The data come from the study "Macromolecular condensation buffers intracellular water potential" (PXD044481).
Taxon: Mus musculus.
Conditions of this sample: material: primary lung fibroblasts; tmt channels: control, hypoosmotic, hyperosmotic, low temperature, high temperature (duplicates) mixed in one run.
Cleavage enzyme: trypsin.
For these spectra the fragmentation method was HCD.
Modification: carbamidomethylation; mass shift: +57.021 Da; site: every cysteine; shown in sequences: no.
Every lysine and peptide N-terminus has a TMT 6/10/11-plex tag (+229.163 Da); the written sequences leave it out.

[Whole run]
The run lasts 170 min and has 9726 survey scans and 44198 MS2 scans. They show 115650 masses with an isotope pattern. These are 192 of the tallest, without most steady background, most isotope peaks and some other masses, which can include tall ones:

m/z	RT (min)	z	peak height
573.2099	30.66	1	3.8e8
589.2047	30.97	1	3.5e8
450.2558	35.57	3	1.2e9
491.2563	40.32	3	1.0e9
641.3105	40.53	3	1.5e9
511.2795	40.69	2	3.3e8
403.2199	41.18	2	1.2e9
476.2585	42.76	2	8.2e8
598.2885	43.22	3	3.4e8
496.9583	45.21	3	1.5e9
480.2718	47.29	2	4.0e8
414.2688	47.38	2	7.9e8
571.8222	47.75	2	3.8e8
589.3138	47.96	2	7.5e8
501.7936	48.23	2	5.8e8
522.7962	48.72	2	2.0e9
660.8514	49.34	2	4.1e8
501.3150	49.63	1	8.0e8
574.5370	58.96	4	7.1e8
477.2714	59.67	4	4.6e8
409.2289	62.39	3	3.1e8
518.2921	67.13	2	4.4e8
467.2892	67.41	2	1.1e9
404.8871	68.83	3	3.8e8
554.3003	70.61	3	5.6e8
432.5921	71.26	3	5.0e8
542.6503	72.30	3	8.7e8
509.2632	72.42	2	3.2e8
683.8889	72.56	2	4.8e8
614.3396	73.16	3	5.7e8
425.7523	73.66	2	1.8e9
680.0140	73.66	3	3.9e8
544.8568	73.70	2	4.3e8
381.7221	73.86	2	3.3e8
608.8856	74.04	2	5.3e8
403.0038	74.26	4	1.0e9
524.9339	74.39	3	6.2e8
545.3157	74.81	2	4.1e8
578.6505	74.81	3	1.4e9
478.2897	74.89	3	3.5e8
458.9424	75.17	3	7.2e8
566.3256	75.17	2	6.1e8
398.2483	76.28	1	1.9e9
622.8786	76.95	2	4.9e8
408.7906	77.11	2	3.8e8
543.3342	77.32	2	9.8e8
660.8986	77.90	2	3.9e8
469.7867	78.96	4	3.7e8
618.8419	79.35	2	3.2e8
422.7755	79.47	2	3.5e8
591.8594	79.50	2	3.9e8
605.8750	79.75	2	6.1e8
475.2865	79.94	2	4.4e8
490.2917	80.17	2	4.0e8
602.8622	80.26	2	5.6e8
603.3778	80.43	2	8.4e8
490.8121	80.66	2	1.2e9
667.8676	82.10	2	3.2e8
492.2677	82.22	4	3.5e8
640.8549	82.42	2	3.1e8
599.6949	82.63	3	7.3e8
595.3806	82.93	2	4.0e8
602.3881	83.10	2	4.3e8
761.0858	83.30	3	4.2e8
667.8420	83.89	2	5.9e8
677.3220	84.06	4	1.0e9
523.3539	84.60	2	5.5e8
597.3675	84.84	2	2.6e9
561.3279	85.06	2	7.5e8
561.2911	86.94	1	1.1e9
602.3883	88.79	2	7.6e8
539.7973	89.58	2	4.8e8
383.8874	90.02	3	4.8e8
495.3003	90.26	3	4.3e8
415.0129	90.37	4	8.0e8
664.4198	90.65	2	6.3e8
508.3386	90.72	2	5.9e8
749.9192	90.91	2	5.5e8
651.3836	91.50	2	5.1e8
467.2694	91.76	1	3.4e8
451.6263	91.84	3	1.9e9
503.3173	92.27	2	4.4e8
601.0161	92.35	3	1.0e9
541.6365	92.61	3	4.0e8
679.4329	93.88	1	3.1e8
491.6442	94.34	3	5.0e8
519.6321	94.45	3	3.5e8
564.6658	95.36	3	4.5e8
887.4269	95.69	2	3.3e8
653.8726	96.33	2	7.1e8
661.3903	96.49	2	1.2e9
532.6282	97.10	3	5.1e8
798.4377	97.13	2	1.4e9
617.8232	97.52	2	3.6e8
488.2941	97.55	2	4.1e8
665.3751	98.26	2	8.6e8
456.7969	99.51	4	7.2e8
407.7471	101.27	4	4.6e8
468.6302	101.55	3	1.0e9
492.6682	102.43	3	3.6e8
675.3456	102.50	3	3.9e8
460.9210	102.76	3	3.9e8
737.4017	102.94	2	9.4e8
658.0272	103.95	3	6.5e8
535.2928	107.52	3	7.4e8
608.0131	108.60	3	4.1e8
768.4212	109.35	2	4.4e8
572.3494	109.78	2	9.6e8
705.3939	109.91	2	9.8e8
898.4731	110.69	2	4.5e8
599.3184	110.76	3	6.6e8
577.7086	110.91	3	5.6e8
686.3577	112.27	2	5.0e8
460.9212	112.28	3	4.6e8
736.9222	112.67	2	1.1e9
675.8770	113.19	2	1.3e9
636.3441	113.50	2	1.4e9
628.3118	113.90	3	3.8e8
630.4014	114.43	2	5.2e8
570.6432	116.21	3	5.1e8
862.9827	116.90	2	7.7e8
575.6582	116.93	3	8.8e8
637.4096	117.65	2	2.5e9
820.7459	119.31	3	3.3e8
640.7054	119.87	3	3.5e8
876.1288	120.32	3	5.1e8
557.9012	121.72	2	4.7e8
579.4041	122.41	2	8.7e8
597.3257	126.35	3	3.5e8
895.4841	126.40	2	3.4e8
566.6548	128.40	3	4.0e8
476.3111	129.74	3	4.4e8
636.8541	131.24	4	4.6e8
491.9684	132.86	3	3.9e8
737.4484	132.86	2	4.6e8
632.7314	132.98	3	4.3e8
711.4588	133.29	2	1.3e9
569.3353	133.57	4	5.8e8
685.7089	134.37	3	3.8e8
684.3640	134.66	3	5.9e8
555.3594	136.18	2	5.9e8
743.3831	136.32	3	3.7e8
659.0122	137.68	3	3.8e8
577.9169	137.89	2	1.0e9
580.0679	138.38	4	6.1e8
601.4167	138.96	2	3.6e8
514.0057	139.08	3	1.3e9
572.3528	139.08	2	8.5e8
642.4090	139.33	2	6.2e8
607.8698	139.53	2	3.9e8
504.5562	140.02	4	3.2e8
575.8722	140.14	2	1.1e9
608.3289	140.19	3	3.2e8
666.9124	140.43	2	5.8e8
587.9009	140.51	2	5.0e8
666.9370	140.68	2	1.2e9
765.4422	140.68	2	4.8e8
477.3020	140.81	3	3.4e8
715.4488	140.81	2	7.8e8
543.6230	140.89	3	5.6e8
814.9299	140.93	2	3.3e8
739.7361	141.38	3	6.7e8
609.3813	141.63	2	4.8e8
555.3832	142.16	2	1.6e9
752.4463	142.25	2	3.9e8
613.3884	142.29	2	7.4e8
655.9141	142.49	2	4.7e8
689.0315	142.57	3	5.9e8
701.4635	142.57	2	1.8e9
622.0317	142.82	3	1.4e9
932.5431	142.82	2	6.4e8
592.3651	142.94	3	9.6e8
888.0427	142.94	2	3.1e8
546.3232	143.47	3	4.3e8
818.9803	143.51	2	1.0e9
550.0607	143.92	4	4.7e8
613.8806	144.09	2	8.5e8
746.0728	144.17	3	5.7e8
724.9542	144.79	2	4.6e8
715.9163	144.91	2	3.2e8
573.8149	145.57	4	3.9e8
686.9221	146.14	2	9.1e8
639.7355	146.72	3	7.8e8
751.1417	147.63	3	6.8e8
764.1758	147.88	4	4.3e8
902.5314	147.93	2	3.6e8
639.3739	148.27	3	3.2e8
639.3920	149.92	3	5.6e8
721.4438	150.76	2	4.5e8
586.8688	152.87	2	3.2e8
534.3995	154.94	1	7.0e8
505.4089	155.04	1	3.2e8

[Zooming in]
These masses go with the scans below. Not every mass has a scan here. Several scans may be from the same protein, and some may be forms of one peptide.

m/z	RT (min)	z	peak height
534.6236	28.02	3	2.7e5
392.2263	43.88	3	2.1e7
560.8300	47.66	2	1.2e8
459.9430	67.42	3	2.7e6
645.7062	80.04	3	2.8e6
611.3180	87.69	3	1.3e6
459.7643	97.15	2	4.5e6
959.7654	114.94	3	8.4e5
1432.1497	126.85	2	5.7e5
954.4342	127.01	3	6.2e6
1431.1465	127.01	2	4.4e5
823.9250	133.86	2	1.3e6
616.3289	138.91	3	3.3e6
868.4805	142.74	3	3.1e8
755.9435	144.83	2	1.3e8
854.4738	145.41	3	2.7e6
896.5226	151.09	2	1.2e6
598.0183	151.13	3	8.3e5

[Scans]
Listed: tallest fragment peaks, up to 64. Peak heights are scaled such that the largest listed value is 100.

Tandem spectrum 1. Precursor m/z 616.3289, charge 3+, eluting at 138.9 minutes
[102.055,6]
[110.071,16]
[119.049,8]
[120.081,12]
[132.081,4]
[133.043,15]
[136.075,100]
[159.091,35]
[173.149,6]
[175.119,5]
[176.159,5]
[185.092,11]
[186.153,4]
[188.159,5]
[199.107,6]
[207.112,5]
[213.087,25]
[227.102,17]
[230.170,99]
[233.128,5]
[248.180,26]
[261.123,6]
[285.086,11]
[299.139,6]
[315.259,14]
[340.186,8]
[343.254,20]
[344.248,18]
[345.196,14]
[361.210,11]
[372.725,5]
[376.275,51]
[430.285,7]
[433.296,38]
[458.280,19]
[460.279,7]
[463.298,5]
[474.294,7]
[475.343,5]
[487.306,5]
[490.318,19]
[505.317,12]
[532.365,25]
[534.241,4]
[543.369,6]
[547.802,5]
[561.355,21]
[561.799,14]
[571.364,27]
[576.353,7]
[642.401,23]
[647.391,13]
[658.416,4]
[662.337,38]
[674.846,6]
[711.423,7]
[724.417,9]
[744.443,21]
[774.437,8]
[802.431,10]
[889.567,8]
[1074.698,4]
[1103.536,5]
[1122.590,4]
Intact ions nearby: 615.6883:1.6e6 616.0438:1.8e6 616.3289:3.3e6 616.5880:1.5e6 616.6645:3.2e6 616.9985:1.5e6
Assignments:
* 133.043 = imm(C(cam))
* 159.091 = imm(W)
* 230.170 = tag ion
* 345.196 = b1+
* 372.725 = y5++
* 376.275 = y1+
* 430.285 = a2+
* 433.296 = y2+
* 458.280 = b2+
* 532.365 = y3+
* 543.369 = a3+
* 571.364 = b3+
* 642.401 = b4+
* 647.391 = y4+
* 744.443 = y5+
* 774.437 = a5+
* 802.431 = b5+
* 1103.536 = b7+
Potential peptides:
1) DLLACWDPDVGK (very strong)

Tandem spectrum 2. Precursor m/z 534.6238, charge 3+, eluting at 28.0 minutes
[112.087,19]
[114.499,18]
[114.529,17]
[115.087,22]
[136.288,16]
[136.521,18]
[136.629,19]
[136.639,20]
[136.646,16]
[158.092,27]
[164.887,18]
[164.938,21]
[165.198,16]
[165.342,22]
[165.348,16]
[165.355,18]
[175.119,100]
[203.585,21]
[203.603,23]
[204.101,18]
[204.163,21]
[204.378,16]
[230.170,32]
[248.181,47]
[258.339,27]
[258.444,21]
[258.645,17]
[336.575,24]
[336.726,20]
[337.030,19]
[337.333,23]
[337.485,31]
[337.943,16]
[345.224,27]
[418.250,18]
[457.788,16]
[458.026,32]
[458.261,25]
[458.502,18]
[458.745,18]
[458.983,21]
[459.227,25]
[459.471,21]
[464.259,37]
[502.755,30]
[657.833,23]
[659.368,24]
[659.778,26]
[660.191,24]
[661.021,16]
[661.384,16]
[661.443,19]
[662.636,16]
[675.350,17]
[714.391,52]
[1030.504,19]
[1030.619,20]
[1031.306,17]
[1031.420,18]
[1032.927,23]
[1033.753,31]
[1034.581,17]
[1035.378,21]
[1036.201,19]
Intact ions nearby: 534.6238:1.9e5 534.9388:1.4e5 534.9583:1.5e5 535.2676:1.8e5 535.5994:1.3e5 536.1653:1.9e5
Assignments:
* 112.087 = imm(R-NH3)
* 158.092 = y1-NH3+
* 175.119 = y1+
* 230.170 = tag ion
* 418.250 = b2+
* 464.259 = y8++
* 657.833 = b10++
* 675.350 = b4+
* 714.391 = y6+
Potential peptides:
1) TSQEGRPNQSLR (moderate)

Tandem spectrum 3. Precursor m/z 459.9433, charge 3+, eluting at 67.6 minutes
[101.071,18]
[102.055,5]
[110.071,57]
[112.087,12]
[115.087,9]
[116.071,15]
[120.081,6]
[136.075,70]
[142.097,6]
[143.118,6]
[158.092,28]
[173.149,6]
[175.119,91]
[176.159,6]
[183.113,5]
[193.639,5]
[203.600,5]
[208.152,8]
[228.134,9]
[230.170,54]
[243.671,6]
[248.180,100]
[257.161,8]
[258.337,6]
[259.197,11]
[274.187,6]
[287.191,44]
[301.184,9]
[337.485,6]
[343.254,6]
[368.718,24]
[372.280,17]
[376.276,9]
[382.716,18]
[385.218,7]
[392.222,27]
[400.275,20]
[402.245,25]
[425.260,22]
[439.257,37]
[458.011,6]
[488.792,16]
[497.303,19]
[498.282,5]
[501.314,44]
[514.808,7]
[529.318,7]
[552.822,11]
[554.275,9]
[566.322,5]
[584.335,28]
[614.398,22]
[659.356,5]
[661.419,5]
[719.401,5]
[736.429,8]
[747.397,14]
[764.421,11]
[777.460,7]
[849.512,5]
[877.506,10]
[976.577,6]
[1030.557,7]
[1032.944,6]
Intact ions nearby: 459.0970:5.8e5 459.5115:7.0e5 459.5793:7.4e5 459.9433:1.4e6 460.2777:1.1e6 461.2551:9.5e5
Assignments:
* 101.071 = imm(Q)
* 112.087 = imm(R-NH3)
* 136.075 = imm(Y)
* 158.092 = y1-NH3+
* 175.119 = y1+
* 193.639 = b1++
* 228.134 = internal-VQ
* 230.170 = tag ion
* 257.161 = y2-NH3+
* 274.187 = y2+
* 301.184 = b4++
* 382.716 = b5++
* 385.218 = y3-NH3+
* 402.245 = y3+
* 439.257 = b6++
* 488.792 = b7++
* 497.303 = b3-NH3+
* 501.314 = y4+
* 552.822 = b8++
* 584.335 = b4-NH3+
* 614.398 = y5+
* 736.429 = a5+
* 747.397 = b5-NH3+
* 764.421 = b5+
* 777.460 = y6+
* 849.512 = a6+
* 877.506 = b6+
* 976.577 = b7+
Potential peptides:
1) RGASYLVQVR (very strong)

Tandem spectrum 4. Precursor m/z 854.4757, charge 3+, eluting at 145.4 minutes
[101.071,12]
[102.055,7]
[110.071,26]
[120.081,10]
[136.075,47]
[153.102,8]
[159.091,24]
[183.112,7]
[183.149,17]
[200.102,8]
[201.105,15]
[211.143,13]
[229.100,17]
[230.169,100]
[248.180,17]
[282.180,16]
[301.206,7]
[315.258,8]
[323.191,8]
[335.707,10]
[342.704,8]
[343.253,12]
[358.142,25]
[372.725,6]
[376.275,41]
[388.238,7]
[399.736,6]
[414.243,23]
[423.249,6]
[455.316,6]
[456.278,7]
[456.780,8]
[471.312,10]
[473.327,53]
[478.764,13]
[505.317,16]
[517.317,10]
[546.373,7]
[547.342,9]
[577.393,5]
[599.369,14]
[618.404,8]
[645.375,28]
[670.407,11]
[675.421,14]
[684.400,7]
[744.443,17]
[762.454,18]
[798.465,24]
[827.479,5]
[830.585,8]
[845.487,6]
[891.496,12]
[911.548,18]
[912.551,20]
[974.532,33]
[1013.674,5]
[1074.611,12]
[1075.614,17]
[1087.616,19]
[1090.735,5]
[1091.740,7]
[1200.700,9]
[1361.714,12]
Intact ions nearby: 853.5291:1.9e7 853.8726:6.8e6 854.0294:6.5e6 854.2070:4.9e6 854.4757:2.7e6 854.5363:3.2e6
Assignments:
* 101.071 = imm(Q)
* 102.055 = imm(E)
* 230.169 = tag ion
* 358.142 = internal-PME
* 372.725 = y5-H2O++
* 376.275 = y1+
* 505.317 = y2+
* 517.317 = b3+
* 618.404 = y3+
* 645.375 = b4+
* 675.421 = y4+
* 744.443 = b5+
* 762.454 = y5+
* 827.479 = b6-H2O+
* 845.487 = b6+
* 891.496 = y6+
* 974.532 = b7+
* 1087.616 = b8+
* 1200.700 = b9+
* 1361.714 = y10+
Potential peptides:
1) SSLQVTELLPMEIESGLEK (very strong)

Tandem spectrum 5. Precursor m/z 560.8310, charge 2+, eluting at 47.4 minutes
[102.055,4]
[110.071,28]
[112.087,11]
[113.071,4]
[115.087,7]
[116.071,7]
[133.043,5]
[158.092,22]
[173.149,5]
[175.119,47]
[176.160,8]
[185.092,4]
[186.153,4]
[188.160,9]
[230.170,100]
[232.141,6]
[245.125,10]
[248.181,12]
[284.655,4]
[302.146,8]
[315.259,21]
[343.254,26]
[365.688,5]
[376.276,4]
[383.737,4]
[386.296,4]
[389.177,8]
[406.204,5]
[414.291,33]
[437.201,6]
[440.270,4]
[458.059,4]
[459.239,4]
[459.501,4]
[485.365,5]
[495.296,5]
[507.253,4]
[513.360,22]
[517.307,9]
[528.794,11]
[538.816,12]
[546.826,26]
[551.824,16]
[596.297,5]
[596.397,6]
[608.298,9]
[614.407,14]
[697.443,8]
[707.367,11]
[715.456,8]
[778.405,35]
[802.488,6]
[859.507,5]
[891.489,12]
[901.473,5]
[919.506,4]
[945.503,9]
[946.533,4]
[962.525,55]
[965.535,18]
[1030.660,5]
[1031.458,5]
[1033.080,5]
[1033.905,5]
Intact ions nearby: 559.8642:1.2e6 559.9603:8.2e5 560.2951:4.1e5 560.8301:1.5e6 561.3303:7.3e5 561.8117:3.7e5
Assignments:
* 112.087 = imm(R-NH3)
* 158.092 = y1-NH3+
* 175.119 = y1+
* 230.170 = tag ion
* 245.125 = y2-NH3+
* 302.146 = y3-NH3+
* 315.259 = a1+
* 343.254 = b1+
* 386.296 = a2+
* 389.177 = y4-NH3+
* 406.204 = y4+
* 414.291 = b2+
* 485.365 = a3+
* 507.253 = y5+
* 513.360 = b3+
* 551.824 = p-H2O++
* 596.397 = b4-H2O+
* 608.298 = y6+
* 614.407 = b4+
* 697.443 = b5-H2O+
* 707.367 = y7+
* 715.456 = b5+
* 778.405 = y8+
* 802.488 = b6+
* 859.507 = b7+
* 946.533 = b8+
Potential peptides:
1) LAVTTSGSR (very strong)

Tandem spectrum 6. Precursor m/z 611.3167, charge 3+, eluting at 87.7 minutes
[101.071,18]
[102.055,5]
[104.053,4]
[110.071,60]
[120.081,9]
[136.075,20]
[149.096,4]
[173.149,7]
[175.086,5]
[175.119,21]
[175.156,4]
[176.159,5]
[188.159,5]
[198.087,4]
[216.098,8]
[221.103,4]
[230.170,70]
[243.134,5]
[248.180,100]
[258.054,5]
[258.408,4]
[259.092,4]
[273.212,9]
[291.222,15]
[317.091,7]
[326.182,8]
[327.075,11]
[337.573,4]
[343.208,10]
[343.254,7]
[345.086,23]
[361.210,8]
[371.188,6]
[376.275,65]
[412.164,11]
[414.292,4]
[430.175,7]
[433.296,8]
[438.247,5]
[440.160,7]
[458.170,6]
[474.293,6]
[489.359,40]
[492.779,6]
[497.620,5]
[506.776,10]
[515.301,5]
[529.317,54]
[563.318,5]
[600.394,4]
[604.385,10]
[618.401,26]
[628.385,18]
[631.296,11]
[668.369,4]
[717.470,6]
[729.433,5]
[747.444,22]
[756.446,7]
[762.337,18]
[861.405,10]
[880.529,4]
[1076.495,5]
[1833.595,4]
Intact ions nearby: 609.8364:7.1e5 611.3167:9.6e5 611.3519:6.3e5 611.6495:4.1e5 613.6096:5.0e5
Assignments:
* 101.071 = imm(Q)
* 104.053 = imm(M)
* 175.119 = y1+
* 230.170 = tag ion
* 326.182 = y3-NH3+
* 343.208 = y3+
* 343.254 = b1+
* 414.292 = b2+
* 529.317 = b3+
* 600.394 = a4+
* 628.385 = b4+
* 631.296 = y5+
* 756.446 = b5+
* 762.337 = y6+
* 861.405 = y7+
* 1076.495 = y9+
Potential peptides:
1) LADVQSQVMCQPAR (very strong)

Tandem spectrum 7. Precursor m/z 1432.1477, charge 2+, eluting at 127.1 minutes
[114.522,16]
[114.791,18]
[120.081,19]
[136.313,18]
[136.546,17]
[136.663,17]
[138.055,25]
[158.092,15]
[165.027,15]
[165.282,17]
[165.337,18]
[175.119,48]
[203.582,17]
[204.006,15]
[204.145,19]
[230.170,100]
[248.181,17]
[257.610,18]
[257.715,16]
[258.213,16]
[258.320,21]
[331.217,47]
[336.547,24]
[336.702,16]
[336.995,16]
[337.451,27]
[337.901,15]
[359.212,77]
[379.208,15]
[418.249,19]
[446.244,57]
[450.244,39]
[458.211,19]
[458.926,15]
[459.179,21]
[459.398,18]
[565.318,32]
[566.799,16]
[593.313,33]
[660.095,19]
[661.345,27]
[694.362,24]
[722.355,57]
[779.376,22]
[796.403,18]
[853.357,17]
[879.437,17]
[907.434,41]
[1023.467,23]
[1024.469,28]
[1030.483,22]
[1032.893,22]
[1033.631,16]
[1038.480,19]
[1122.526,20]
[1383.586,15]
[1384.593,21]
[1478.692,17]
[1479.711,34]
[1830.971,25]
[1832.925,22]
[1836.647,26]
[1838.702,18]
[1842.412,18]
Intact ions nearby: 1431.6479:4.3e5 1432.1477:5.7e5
Assignments:
* 120.081 = imm(F)
* 158.092 = y1-NH3+
* 175.119 = y1+
* 230.170 = tag ion
* 331.217 = a1+
* 359.212 = b1+
* 379.208 = y3+
* 418.249 = a2+
* 446.244 = b2+
* 450.244 = y4+
* 565.318 = a3+
* 593.313 = b3+
* 694.362 = a4+
* 722.355 = b4+
* 779.376 = b5+
* 853.357 = y7+
* 879.437 = a6+
* 907.434 = b6+
* 1023.467 = y9+
* 1024.469 = y9+ M+1
* 1038.480 = b7+
* 1122.526 = y10+
* 1383.586 = b10+
* 1384.593 = b10+ M+1
* 1478.692 = y13+
Potential peptides:
1) ESFEGQMTEDNIEVGICNEAGFR isolated at M+2 (very strong)

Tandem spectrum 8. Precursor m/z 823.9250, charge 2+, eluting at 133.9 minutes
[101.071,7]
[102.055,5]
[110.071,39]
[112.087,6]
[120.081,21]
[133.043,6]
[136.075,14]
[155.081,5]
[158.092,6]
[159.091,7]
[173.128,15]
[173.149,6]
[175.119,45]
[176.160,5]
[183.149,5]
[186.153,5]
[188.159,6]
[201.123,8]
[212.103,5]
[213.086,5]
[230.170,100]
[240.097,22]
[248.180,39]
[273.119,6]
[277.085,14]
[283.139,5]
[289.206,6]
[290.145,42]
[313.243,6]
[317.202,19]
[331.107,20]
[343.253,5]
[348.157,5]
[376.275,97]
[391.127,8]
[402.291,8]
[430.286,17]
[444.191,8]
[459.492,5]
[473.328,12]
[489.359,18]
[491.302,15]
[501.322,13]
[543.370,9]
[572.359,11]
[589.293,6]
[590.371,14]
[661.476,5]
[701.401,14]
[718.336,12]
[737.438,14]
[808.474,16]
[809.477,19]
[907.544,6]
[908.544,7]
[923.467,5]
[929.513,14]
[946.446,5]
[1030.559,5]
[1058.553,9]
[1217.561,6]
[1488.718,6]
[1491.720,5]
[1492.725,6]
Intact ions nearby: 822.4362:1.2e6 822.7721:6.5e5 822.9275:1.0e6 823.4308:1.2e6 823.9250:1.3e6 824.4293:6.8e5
Assignments:
* 102.055 = imm(E)
* 112.087 = imm(R-NH3)
* 158.092 = y1-NH3+
* 175.119 = y1+
* 230.170 = tag ion
* 273.119 = y2-NH3+
* 289.206 = a1+
* 290.145 = y2+
* 317.202 = b1+
* 402.291 = a2+
* 430.286 = b2+
* 473.328 = a3+
* 501.322 = b3+
* 572.359 = b4+
* 589.293 = y5+
* 701.401 = b5+
* 718.336 = y6+
* 929.513 = b7+
* 946.446 = y8+
* 1030.559 = a8+
* 1058.553 = b8+
* 1217.561 = y11+
Potential peptides:
1) SIAAELDELADDR (very strong)

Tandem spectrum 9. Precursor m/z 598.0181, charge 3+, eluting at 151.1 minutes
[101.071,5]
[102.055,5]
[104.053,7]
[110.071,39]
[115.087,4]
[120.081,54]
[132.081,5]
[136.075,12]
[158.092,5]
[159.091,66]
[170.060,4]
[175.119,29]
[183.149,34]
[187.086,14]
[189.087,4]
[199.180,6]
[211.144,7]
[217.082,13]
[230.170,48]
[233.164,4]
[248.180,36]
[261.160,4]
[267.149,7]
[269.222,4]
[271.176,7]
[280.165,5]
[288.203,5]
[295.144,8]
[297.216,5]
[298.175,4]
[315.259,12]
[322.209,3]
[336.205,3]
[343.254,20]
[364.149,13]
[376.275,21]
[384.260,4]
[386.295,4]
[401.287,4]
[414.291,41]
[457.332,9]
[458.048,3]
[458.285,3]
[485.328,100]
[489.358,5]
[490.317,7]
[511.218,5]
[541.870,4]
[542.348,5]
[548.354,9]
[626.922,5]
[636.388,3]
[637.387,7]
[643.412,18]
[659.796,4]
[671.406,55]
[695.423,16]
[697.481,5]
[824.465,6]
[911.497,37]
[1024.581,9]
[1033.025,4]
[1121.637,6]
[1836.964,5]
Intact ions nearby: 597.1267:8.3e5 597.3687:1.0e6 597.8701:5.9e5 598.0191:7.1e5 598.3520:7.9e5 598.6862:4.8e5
Assignments:
* 102.055 = imm(E)
* 120.081 = imm(F)
* 158.092 = y1-NH3+
* 159.091 = imm(W)
* 175.119 = y1+
* 183.149 = internal-PI-CO
* 189.087 = internal-SE-CO
* 211.144 = internal-PI
* 217.082 = internal-SE
* 230.170 = tag ion
* 233.164 = internal-FL-CO
* 261.160 = internal-FL
* 267.149 = internal-FF-CO
* 271.176 = y2-NH3+
* 280.165 = internal-PIS-H2O
* 288.203 = y2+
* 295.144 = internal-FF
* 298.175 = internal-PIS
* 315.259 = a1+
* 343.254 = b1+
* 364.149 = internal-SEF
* 384.260 = y3-NH3+
* 386.295 = a2+
* 401.287 = y3+
* 414.291 = b2+
* 457.332 = a3+
* 485.328 = b3+
* 511.218 = internal-SEFF
* 548.354 = y4+
* 643.412 = a4+
* 671.406 = b4+
* 695.423 = y5+
* 824.465 = y6+
* 911.497 = y7+
* 1024.581 = y8+
* 1121.637 = y9+
Potential peptides:
1) IAAWPISEFFLIR (very strong)

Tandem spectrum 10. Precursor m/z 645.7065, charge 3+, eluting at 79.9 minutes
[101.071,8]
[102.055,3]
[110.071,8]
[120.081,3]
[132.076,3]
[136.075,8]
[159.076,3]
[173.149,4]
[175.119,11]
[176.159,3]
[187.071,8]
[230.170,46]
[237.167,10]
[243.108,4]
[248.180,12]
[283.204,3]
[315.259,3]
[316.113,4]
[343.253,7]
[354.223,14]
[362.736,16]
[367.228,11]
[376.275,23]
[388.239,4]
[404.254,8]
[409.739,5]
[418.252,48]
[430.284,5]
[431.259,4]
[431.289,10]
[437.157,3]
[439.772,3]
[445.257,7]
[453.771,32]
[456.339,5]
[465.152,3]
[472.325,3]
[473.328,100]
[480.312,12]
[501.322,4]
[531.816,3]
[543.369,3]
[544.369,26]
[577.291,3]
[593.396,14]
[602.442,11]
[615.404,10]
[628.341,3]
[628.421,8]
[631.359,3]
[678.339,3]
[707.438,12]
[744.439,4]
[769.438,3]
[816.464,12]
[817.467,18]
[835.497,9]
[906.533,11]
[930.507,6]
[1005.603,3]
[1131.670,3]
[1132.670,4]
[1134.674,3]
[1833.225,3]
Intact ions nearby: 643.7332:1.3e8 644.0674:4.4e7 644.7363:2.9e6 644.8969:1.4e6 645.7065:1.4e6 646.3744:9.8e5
Assignments:
* 101.071 = imm(Q)
* 102.055 = imm(E)
* 110.071 = imm(H)
* 159.076 = internal-GE-CO
* 187.071 = internal-GE
* 230.170 = tag ion
* 237.167 = y2++
* 243.108 = internal-NQ
* 316.113 = internal-GEE
* 354.223 = b4++
* 367.228 = b1+
* 376.275 = y1+
* 409.739 = b5-NH3++
* 418.252 = b5++
* 445.257 = b6-NH3++
* 453.771 = b6++
* 473.328 = y2+
* 480.312 = b2+
* 531.816 = b8++
* 544.369 = y3+
* 593.396 = b3+
* 615.404 = y4+
* 707.438 = b4+
* 744.439 = y5+
* 835.497 = b5+
* 906.533 = b6+
* 930.507 = y7+
* 1005.603 = b7+
Potential peptides:
1) HLLNQAVGEEAAPK (very strong)

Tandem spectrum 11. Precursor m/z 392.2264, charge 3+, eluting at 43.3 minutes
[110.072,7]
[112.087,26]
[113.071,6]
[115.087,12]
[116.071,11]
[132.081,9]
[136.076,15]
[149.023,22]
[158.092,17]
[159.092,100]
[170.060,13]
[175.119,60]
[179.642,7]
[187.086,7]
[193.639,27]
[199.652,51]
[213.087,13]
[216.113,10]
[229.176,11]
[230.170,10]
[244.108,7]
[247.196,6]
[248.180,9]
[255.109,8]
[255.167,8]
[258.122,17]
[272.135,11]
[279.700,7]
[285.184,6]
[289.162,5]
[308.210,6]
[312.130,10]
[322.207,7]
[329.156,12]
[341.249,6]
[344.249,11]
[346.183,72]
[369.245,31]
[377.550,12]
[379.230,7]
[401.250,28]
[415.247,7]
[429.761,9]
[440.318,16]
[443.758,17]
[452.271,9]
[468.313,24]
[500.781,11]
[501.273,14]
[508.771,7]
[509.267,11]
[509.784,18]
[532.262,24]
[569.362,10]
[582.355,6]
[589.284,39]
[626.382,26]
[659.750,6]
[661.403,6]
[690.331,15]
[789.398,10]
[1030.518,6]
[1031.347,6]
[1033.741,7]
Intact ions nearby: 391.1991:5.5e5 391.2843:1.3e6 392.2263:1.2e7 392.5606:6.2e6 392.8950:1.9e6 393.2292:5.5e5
Assignments:
* 112.087 = imm(R-NH3)
* 158.092 = y1-NH3+
* 159.092 = imm(W)
* 175.119 = y1+
* 193.639 = b1++
* 216.113 = internal-GW-CO
* 230.170 = tag ion
* 244.108 = internal-GW
* 258.122 = y4-NH3++
* 272.135 = y2-NH3+
* 285.184 = b3-NH3++
* 289.162 = y2+
* 322.207 = b4++
* 329.156 = y3-NH3+
* 346.183 = y3+
* 415.247 = b5++
* 443.758 = b6++
* 468.313 = b2-NH3+
* 500.781 = b7++
* 532.262 = y4+
* 569.362 = b3-NH3+
* 589.284 = y5+
* 626.382 = b4-NH3+
* 690.331 = y6+
* 789.398 = y7+
Potential peptides:
1) RVTGWGNR (very strong)

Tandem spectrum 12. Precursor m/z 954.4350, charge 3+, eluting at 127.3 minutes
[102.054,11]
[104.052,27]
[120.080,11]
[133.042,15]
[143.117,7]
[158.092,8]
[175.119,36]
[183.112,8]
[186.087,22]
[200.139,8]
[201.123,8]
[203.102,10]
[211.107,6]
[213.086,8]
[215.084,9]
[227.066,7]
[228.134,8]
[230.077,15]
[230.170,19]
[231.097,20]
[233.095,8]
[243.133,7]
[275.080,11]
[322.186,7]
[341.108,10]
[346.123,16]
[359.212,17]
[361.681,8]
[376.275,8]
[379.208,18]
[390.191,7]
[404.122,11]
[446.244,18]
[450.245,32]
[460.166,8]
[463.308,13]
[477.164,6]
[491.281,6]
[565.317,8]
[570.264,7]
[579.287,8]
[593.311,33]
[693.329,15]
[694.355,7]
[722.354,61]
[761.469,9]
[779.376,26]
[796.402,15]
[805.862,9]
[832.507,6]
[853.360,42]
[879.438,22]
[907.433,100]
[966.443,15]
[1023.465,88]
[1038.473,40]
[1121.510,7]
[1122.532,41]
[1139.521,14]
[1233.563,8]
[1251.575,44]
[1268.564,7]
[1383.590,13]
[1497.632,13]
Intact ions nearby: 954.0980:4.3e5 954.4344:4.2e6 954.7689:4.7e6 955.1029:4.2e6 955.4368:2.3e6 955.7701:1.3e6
Assignments:
* 102.054 = imm(E)
* 104.052 = imm(M)
* 120.080 = imm(F)
* 133.042 = imm(C(cam))
* 158.092 = y1-NH3+
* 175.119 = y1+
* 186.087 = internal-GQ
* 200.139 = internal-NI-CO
* 203.102 = internal-TE-CO
* 213.086 = internal-TE-H2O
* 215.084 = internal-MT-H2O
* 228.134 = internal-NI
* 230.077 = internal-DN
* 230.170 = tag ion
* 231.097 = internal-TE
* 233.095 = internal-MT
* 243.133 = internal-IE
* 275.080 = internal-CN
* 322.186 = y2+
* 346.123 = internal-TED
* 359.212 = b1+
* 379.208 = y3+
* 404.122 = internal-CNE
* 446.244 = b2+
* 450.245 = y4+
* 460.166 = internal-TEDN
* 477.164 = internal-MTED
* 565.317 = a3+
* 579.287 = y5+
* 593.311 = b3+
* 693.329 = y6+
* 694.355 = a4+
* 722.354 = b4+
* 779.376 = b5+
* 853.360 = y7+
* 879.438 = a6+
* 907.433 = b6+
* 966.443 = y8+
* 1023.465 = y9+
* 1038.473 = b7+
* 1121.510 = b8-H2O+
* 1122.532 = y10+
* 1139.521 = b8+
* 1233.563 = y11-H2O+
* 1251.575 = y11+
* 1268.564 = b9+
* 1383.590 = b10+
* 1497.632 = b11+
Potential peptides:
1) ESFEGQMTEDNIEVGICNEAGFR (very strong)

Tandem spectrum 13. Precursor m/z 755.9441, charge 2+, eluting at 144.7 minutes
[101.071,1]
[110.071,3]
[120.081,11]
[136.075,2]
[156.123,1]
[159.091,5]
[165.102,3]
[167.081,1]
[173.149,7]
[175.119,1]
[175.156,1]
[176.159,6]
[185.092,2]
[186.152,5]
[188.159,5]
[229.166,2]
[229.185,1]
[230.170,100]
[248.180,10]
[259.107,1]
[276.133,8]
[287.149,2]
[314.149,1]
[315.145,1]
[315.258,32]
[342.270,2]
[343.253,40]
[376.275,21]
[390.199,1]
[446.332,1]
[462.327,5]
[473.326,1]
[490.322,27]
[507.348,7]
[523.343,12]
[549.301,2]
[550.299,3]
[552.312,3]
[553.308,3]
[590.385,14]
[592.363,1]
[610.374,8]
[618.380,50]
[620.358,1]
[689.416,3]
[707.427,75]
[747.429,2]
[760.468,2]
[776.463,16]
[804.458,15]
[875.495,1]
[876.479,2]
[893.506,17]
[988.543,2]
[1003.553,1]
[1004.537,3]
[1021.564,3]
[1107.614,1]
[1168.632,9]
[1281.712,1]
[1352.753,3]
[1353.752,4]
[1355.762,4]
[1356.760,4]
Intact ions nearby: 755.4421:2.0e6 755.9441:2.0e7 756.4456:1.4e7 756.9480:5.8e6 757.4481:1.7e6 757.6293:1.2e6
Assignments:
* 101.071 = imm(Q)
* 110.071 = imm(H)
* 230.170 = tag ion
* 315.258 = a1+
* 343.253 = b1+
* 376.275 = y1+
* 490.322 = y2+
* 618.380 = y3+
* 747.429 = p-NH3++
* 875.495 = b5-H2O+
* 876.479 = b5-NH3+
* 893.506 = b5+
* 1003.553 = b6-H2O+
* 1004.537 = b6-NH3+
* 1021.564 = b6+
* 1168.632 = y7+
Potential peptides:
1) LQERHQNK (very weak)

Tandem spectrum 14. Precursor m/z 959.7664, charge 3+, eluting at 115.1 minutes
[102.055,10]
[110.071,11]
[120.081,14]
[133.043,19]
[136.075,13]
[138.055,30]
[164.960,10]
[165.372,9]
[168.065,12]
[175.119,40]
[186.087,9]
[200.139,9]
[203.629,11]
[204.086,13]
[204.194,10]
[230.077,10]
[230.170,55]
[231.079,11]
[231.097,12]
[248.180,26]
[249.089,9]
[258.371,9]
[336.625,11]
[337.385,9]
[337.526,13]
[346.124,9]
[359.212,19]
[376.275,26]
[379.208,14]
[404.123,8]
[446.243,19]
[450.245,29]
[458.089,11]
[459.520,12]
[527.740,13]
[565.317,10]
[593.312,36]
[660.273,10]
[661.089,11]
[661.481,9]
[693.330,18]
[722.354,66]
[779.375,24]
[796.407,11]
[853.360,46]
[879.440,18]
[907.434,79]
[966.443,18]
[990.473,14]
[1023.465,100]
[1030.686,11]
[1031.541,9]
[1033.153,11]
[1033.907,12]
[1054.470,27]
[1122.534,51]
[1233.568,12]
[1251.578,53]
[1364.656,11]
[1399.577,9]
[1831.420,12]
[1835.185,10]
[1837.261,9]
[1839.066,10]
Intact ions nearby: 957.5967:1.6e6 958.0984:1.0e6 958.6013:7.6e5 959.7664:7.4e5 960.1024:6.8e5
Relative to scan 12, this peptide measures about 15.99 Da heavier. The peaks in common include scan 12's y3+, y4+, y6+, y7+, y8+, y9+, y10+ and y11+. Shifted by that mass: that scan's b7+ to 1054.470, b10+ to 1399.577.
Assignments:
* 102.055 = imm(E)
* 120.081 = imm(F)
* 133.043 = imm(C(cam))
* 175.119 = y1+
* 186.087 = internal-GQ
* 230.077 = internal-DN
* 230.170 = tag ion
* 231.079 = internal-M[Oxidation]T-H2O
* 231.097 = internal-TE
* 249.089 = internal-M[Oxidation]T
* 346.124 = internal-TED
* 359.212 = b1+
* 379.208 = y3+
* 404.123 = internal-CNE
* 446.243 = b2+
* 450.245 = y4+
* 565.317 = a3+
* 593.312 = b3+
* 693.330 = y6+
* 722.354 = b4+
* 779.375 = b5+
* 853.360 = y7+
* 879.440 = a6+
* 907.434 = b6+
* 966.443 = y8+
* 990.473 = b7-CH4SO+
* 1023.465 = y9+
* 1054.470 = b7+
* 1122.534 = y10+
* 1233.568 = y11-H2O+
* 1251.578 = y11+
* 1364.656 = y12+
* 1399.577 = b10+
Potential peptides:
1) ESFEGQM[Oxidation]TEDNIEVGICNEAGFR (very strong)

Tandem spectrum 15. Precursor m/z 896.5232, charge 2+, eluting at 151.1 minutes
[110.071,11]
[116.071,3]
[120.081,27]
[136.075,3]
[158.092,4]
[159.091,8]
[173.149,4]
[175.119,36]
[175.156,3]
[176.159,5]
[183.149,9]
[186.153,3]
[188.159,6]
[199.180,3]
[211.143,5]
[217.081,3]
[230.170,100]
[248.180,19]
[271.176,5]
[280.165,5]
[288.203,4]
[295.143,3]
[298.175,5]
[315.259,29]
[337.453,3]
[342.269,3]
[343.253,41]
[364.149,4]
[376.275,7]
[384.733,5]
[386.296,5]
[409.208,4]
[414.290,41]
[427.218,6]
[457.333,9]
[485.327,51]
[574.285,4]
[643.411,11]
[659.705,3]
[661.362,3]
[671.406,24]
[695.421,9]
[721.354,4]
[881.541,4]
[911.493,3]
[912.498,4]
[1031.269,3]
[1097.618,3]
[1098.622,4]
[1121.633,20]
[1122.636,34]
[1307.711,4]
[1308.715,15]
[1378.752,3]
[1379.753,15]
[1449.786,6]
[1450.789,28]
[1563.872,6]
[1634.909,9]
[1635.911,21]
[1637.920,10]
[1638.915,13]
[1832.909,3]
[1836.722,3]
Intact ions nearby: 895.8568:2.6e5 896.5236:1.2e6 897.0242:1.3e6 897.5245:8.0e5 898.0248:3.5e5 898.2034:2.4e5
The same neutral mass as scan 9, in a different charge state and at about the same time. Recurring here: scan 9's b2+, b3+, b4+, y1+, y2+, y5+, y7+ and y9+.
Assignments:
* 120.081 = imm(F)
* 158.092 = y1-NH3+
* 159.091 = imm(W)
* 175.119 = y1+
* 183.149 = internal-PI-CO
* 211.143 = internal-PI
* 217.081 = internal-SE
* 230.170 = tag ion
* 271.176 = y2-NH3+
* 280.165 = internal-PIS-H2O
* 288.203 = y2+
* 295.143 = internal-FF
* 298.175 = internal-PIS
* 315.259 = a1+
* 343.253 = b1+
* 364.149 = internal-SEF
* 386.296 = a2+
* 414.290 = b2+
* 427.218 = internal-PISE
* 457.333 = a3+
* 485.327 = b3+
* 574.285 = internal-PISEF
* 643.411 = a4+
* 671.406 = b4+
* 695.421 = y5+
* 721.354 = internal-PISEFF
* 881.541 = b6+
* 911.493 = y7+
* 912.498 = y7+ M+1
* 1097.618 = b8+
* 1098.622 = b8+ M+1
* 1121.633 = y9+
* 1307.711 = y10+
* 1378.752 = y11+
* 1449.786 = y12+
Potential peptides:
1) IAAWPISEFFLIR (very strong)

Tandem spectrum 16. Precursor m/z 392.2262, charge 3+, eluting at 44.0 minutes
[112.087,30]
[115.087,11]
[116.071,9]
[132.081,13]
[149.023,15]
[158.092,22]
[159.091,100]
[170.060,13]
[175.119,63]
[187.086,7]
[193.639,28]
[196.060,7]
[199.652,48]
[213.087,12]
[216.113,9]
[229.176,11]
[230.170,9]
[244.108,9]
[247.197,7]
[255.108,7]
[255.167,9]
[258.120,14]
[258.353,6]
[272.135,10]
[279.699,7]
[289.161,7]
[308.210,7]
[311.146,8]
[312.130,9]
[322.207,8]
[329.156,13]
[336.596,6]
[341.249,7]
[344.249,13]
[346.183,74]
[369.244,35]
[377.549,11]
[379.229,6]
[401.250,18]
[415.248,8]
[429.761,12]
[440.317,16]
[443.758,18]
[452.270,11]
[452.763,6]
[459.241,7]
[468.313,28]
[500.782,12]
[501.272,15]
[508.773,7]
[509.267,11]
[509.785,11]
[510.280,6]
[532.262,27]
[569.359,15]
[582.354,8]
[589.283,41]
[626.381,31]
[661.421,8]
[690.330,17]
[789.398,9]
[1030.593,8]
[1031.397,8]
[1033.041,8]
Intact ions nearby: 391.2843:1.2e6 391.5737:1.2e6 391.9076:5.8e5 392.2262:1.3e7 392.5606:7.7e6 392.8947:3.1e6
Same precursor as scan 11. Recurring here: that scan's b7++, y1+, y2+, y3+, y4+, y5+, y6+ and y7+.
Assignments:
* 112.087 = imm(R-NH3)
* 158.092 = y1-NH3+
* 159.091 = imm(W)
* 175.119 = y1+
* 193.639 = b1++
* 216.113 = internal-GW-CO
* 230.170 = tag ion
* 244.108 = internal-GW
* 258.120 = y4-NH3++
* 272.135 = y2-NH3+
* 289.161 = y2+
* 322.207 = b4++
* 329.156 = y3-NH3+
* 346.183 = y3+
* 415.248 = b5++
* 443.758 = b6++
* 468.313 = b2-NH3+
* 500.782 = b7++
* 532.262 = y4+
* 569.359 = b3-NH3+
* 589.283 = y5+
* 626.381 = b4-NH3+
* 690.330 = y6+
* 789.398 = y7+
Potential peptides:
1) RVTGWGNR (very strong)

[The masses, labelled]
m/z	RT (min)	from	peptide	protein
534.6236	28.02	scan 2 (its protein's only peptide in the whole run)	TSQEGRPNQSLR (uncertain)	Helz2, if the peptide is right (rests on one peptide)
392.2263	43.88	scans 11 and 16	RVTGWGNR	F2 of Bos taurus, a contaminant
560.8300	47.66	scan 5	LAVTTSGSR	F2 of Bos taurus, a contaminant
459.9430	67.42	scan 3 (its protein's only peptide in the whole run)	RGASYLVQVR	Ephb4 (rests on one peptide)
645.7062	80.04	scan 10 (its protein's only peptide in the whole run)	HLLNQAVGEEAAPK	Nsrp1 (rests on one peptide)
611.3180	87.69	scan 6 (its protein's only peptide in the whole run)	LADVQSQVMCQPAR	Fv1 (rests on one peptide)
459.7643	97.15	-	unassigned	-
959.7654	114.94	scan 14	ESFEGQM[Oxidation]TEDNIEVGICNEAGFR	Psma2
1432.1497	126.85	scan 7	ESFEGQMTEDNIEVGICNEAGFR isolated at M+2	Psma2
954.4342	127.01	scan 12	ESFEGQMTEDNIEVGICNEAGFR	Psma2
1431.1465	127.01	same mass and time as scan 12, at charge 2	ESFEGQMTEDNIEVGICNEAGFR	Psma2
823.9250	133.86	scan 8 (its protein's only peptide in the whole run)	SIAAELDELADDR	Stx16 (rests on one peptide)
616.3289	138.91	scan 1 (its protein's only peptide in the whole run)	DLLACWDPDVGK	H2-DMb2 (rests on one peptide)
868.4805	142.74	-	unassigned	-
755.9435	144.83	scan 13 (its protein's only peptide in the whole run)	LQERHQNK (only a guess)	Anks4b, if the peptide is right (rests on one peptide)
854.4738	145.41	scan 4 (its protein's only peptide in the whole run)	SSLQVTELLPMEIESGLEK	Timmdc1 (rests on one peptide)
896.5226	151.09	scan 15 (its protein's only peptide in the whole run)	IAAWPISEFFLIR	Dolpp1 (rests on one peptide)
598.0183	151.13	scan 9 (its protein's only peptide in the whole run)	IAAWPISEFFLIR	Dolpp1 (rests on one peptide)

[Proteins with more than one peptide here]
- Scans 5, 11 and 16: 2 peptides of Prothrombin (F2, P00735, Bos taurus), a common contaminant. These scans cover residues 226-234 and 503-510 of its 625 residues.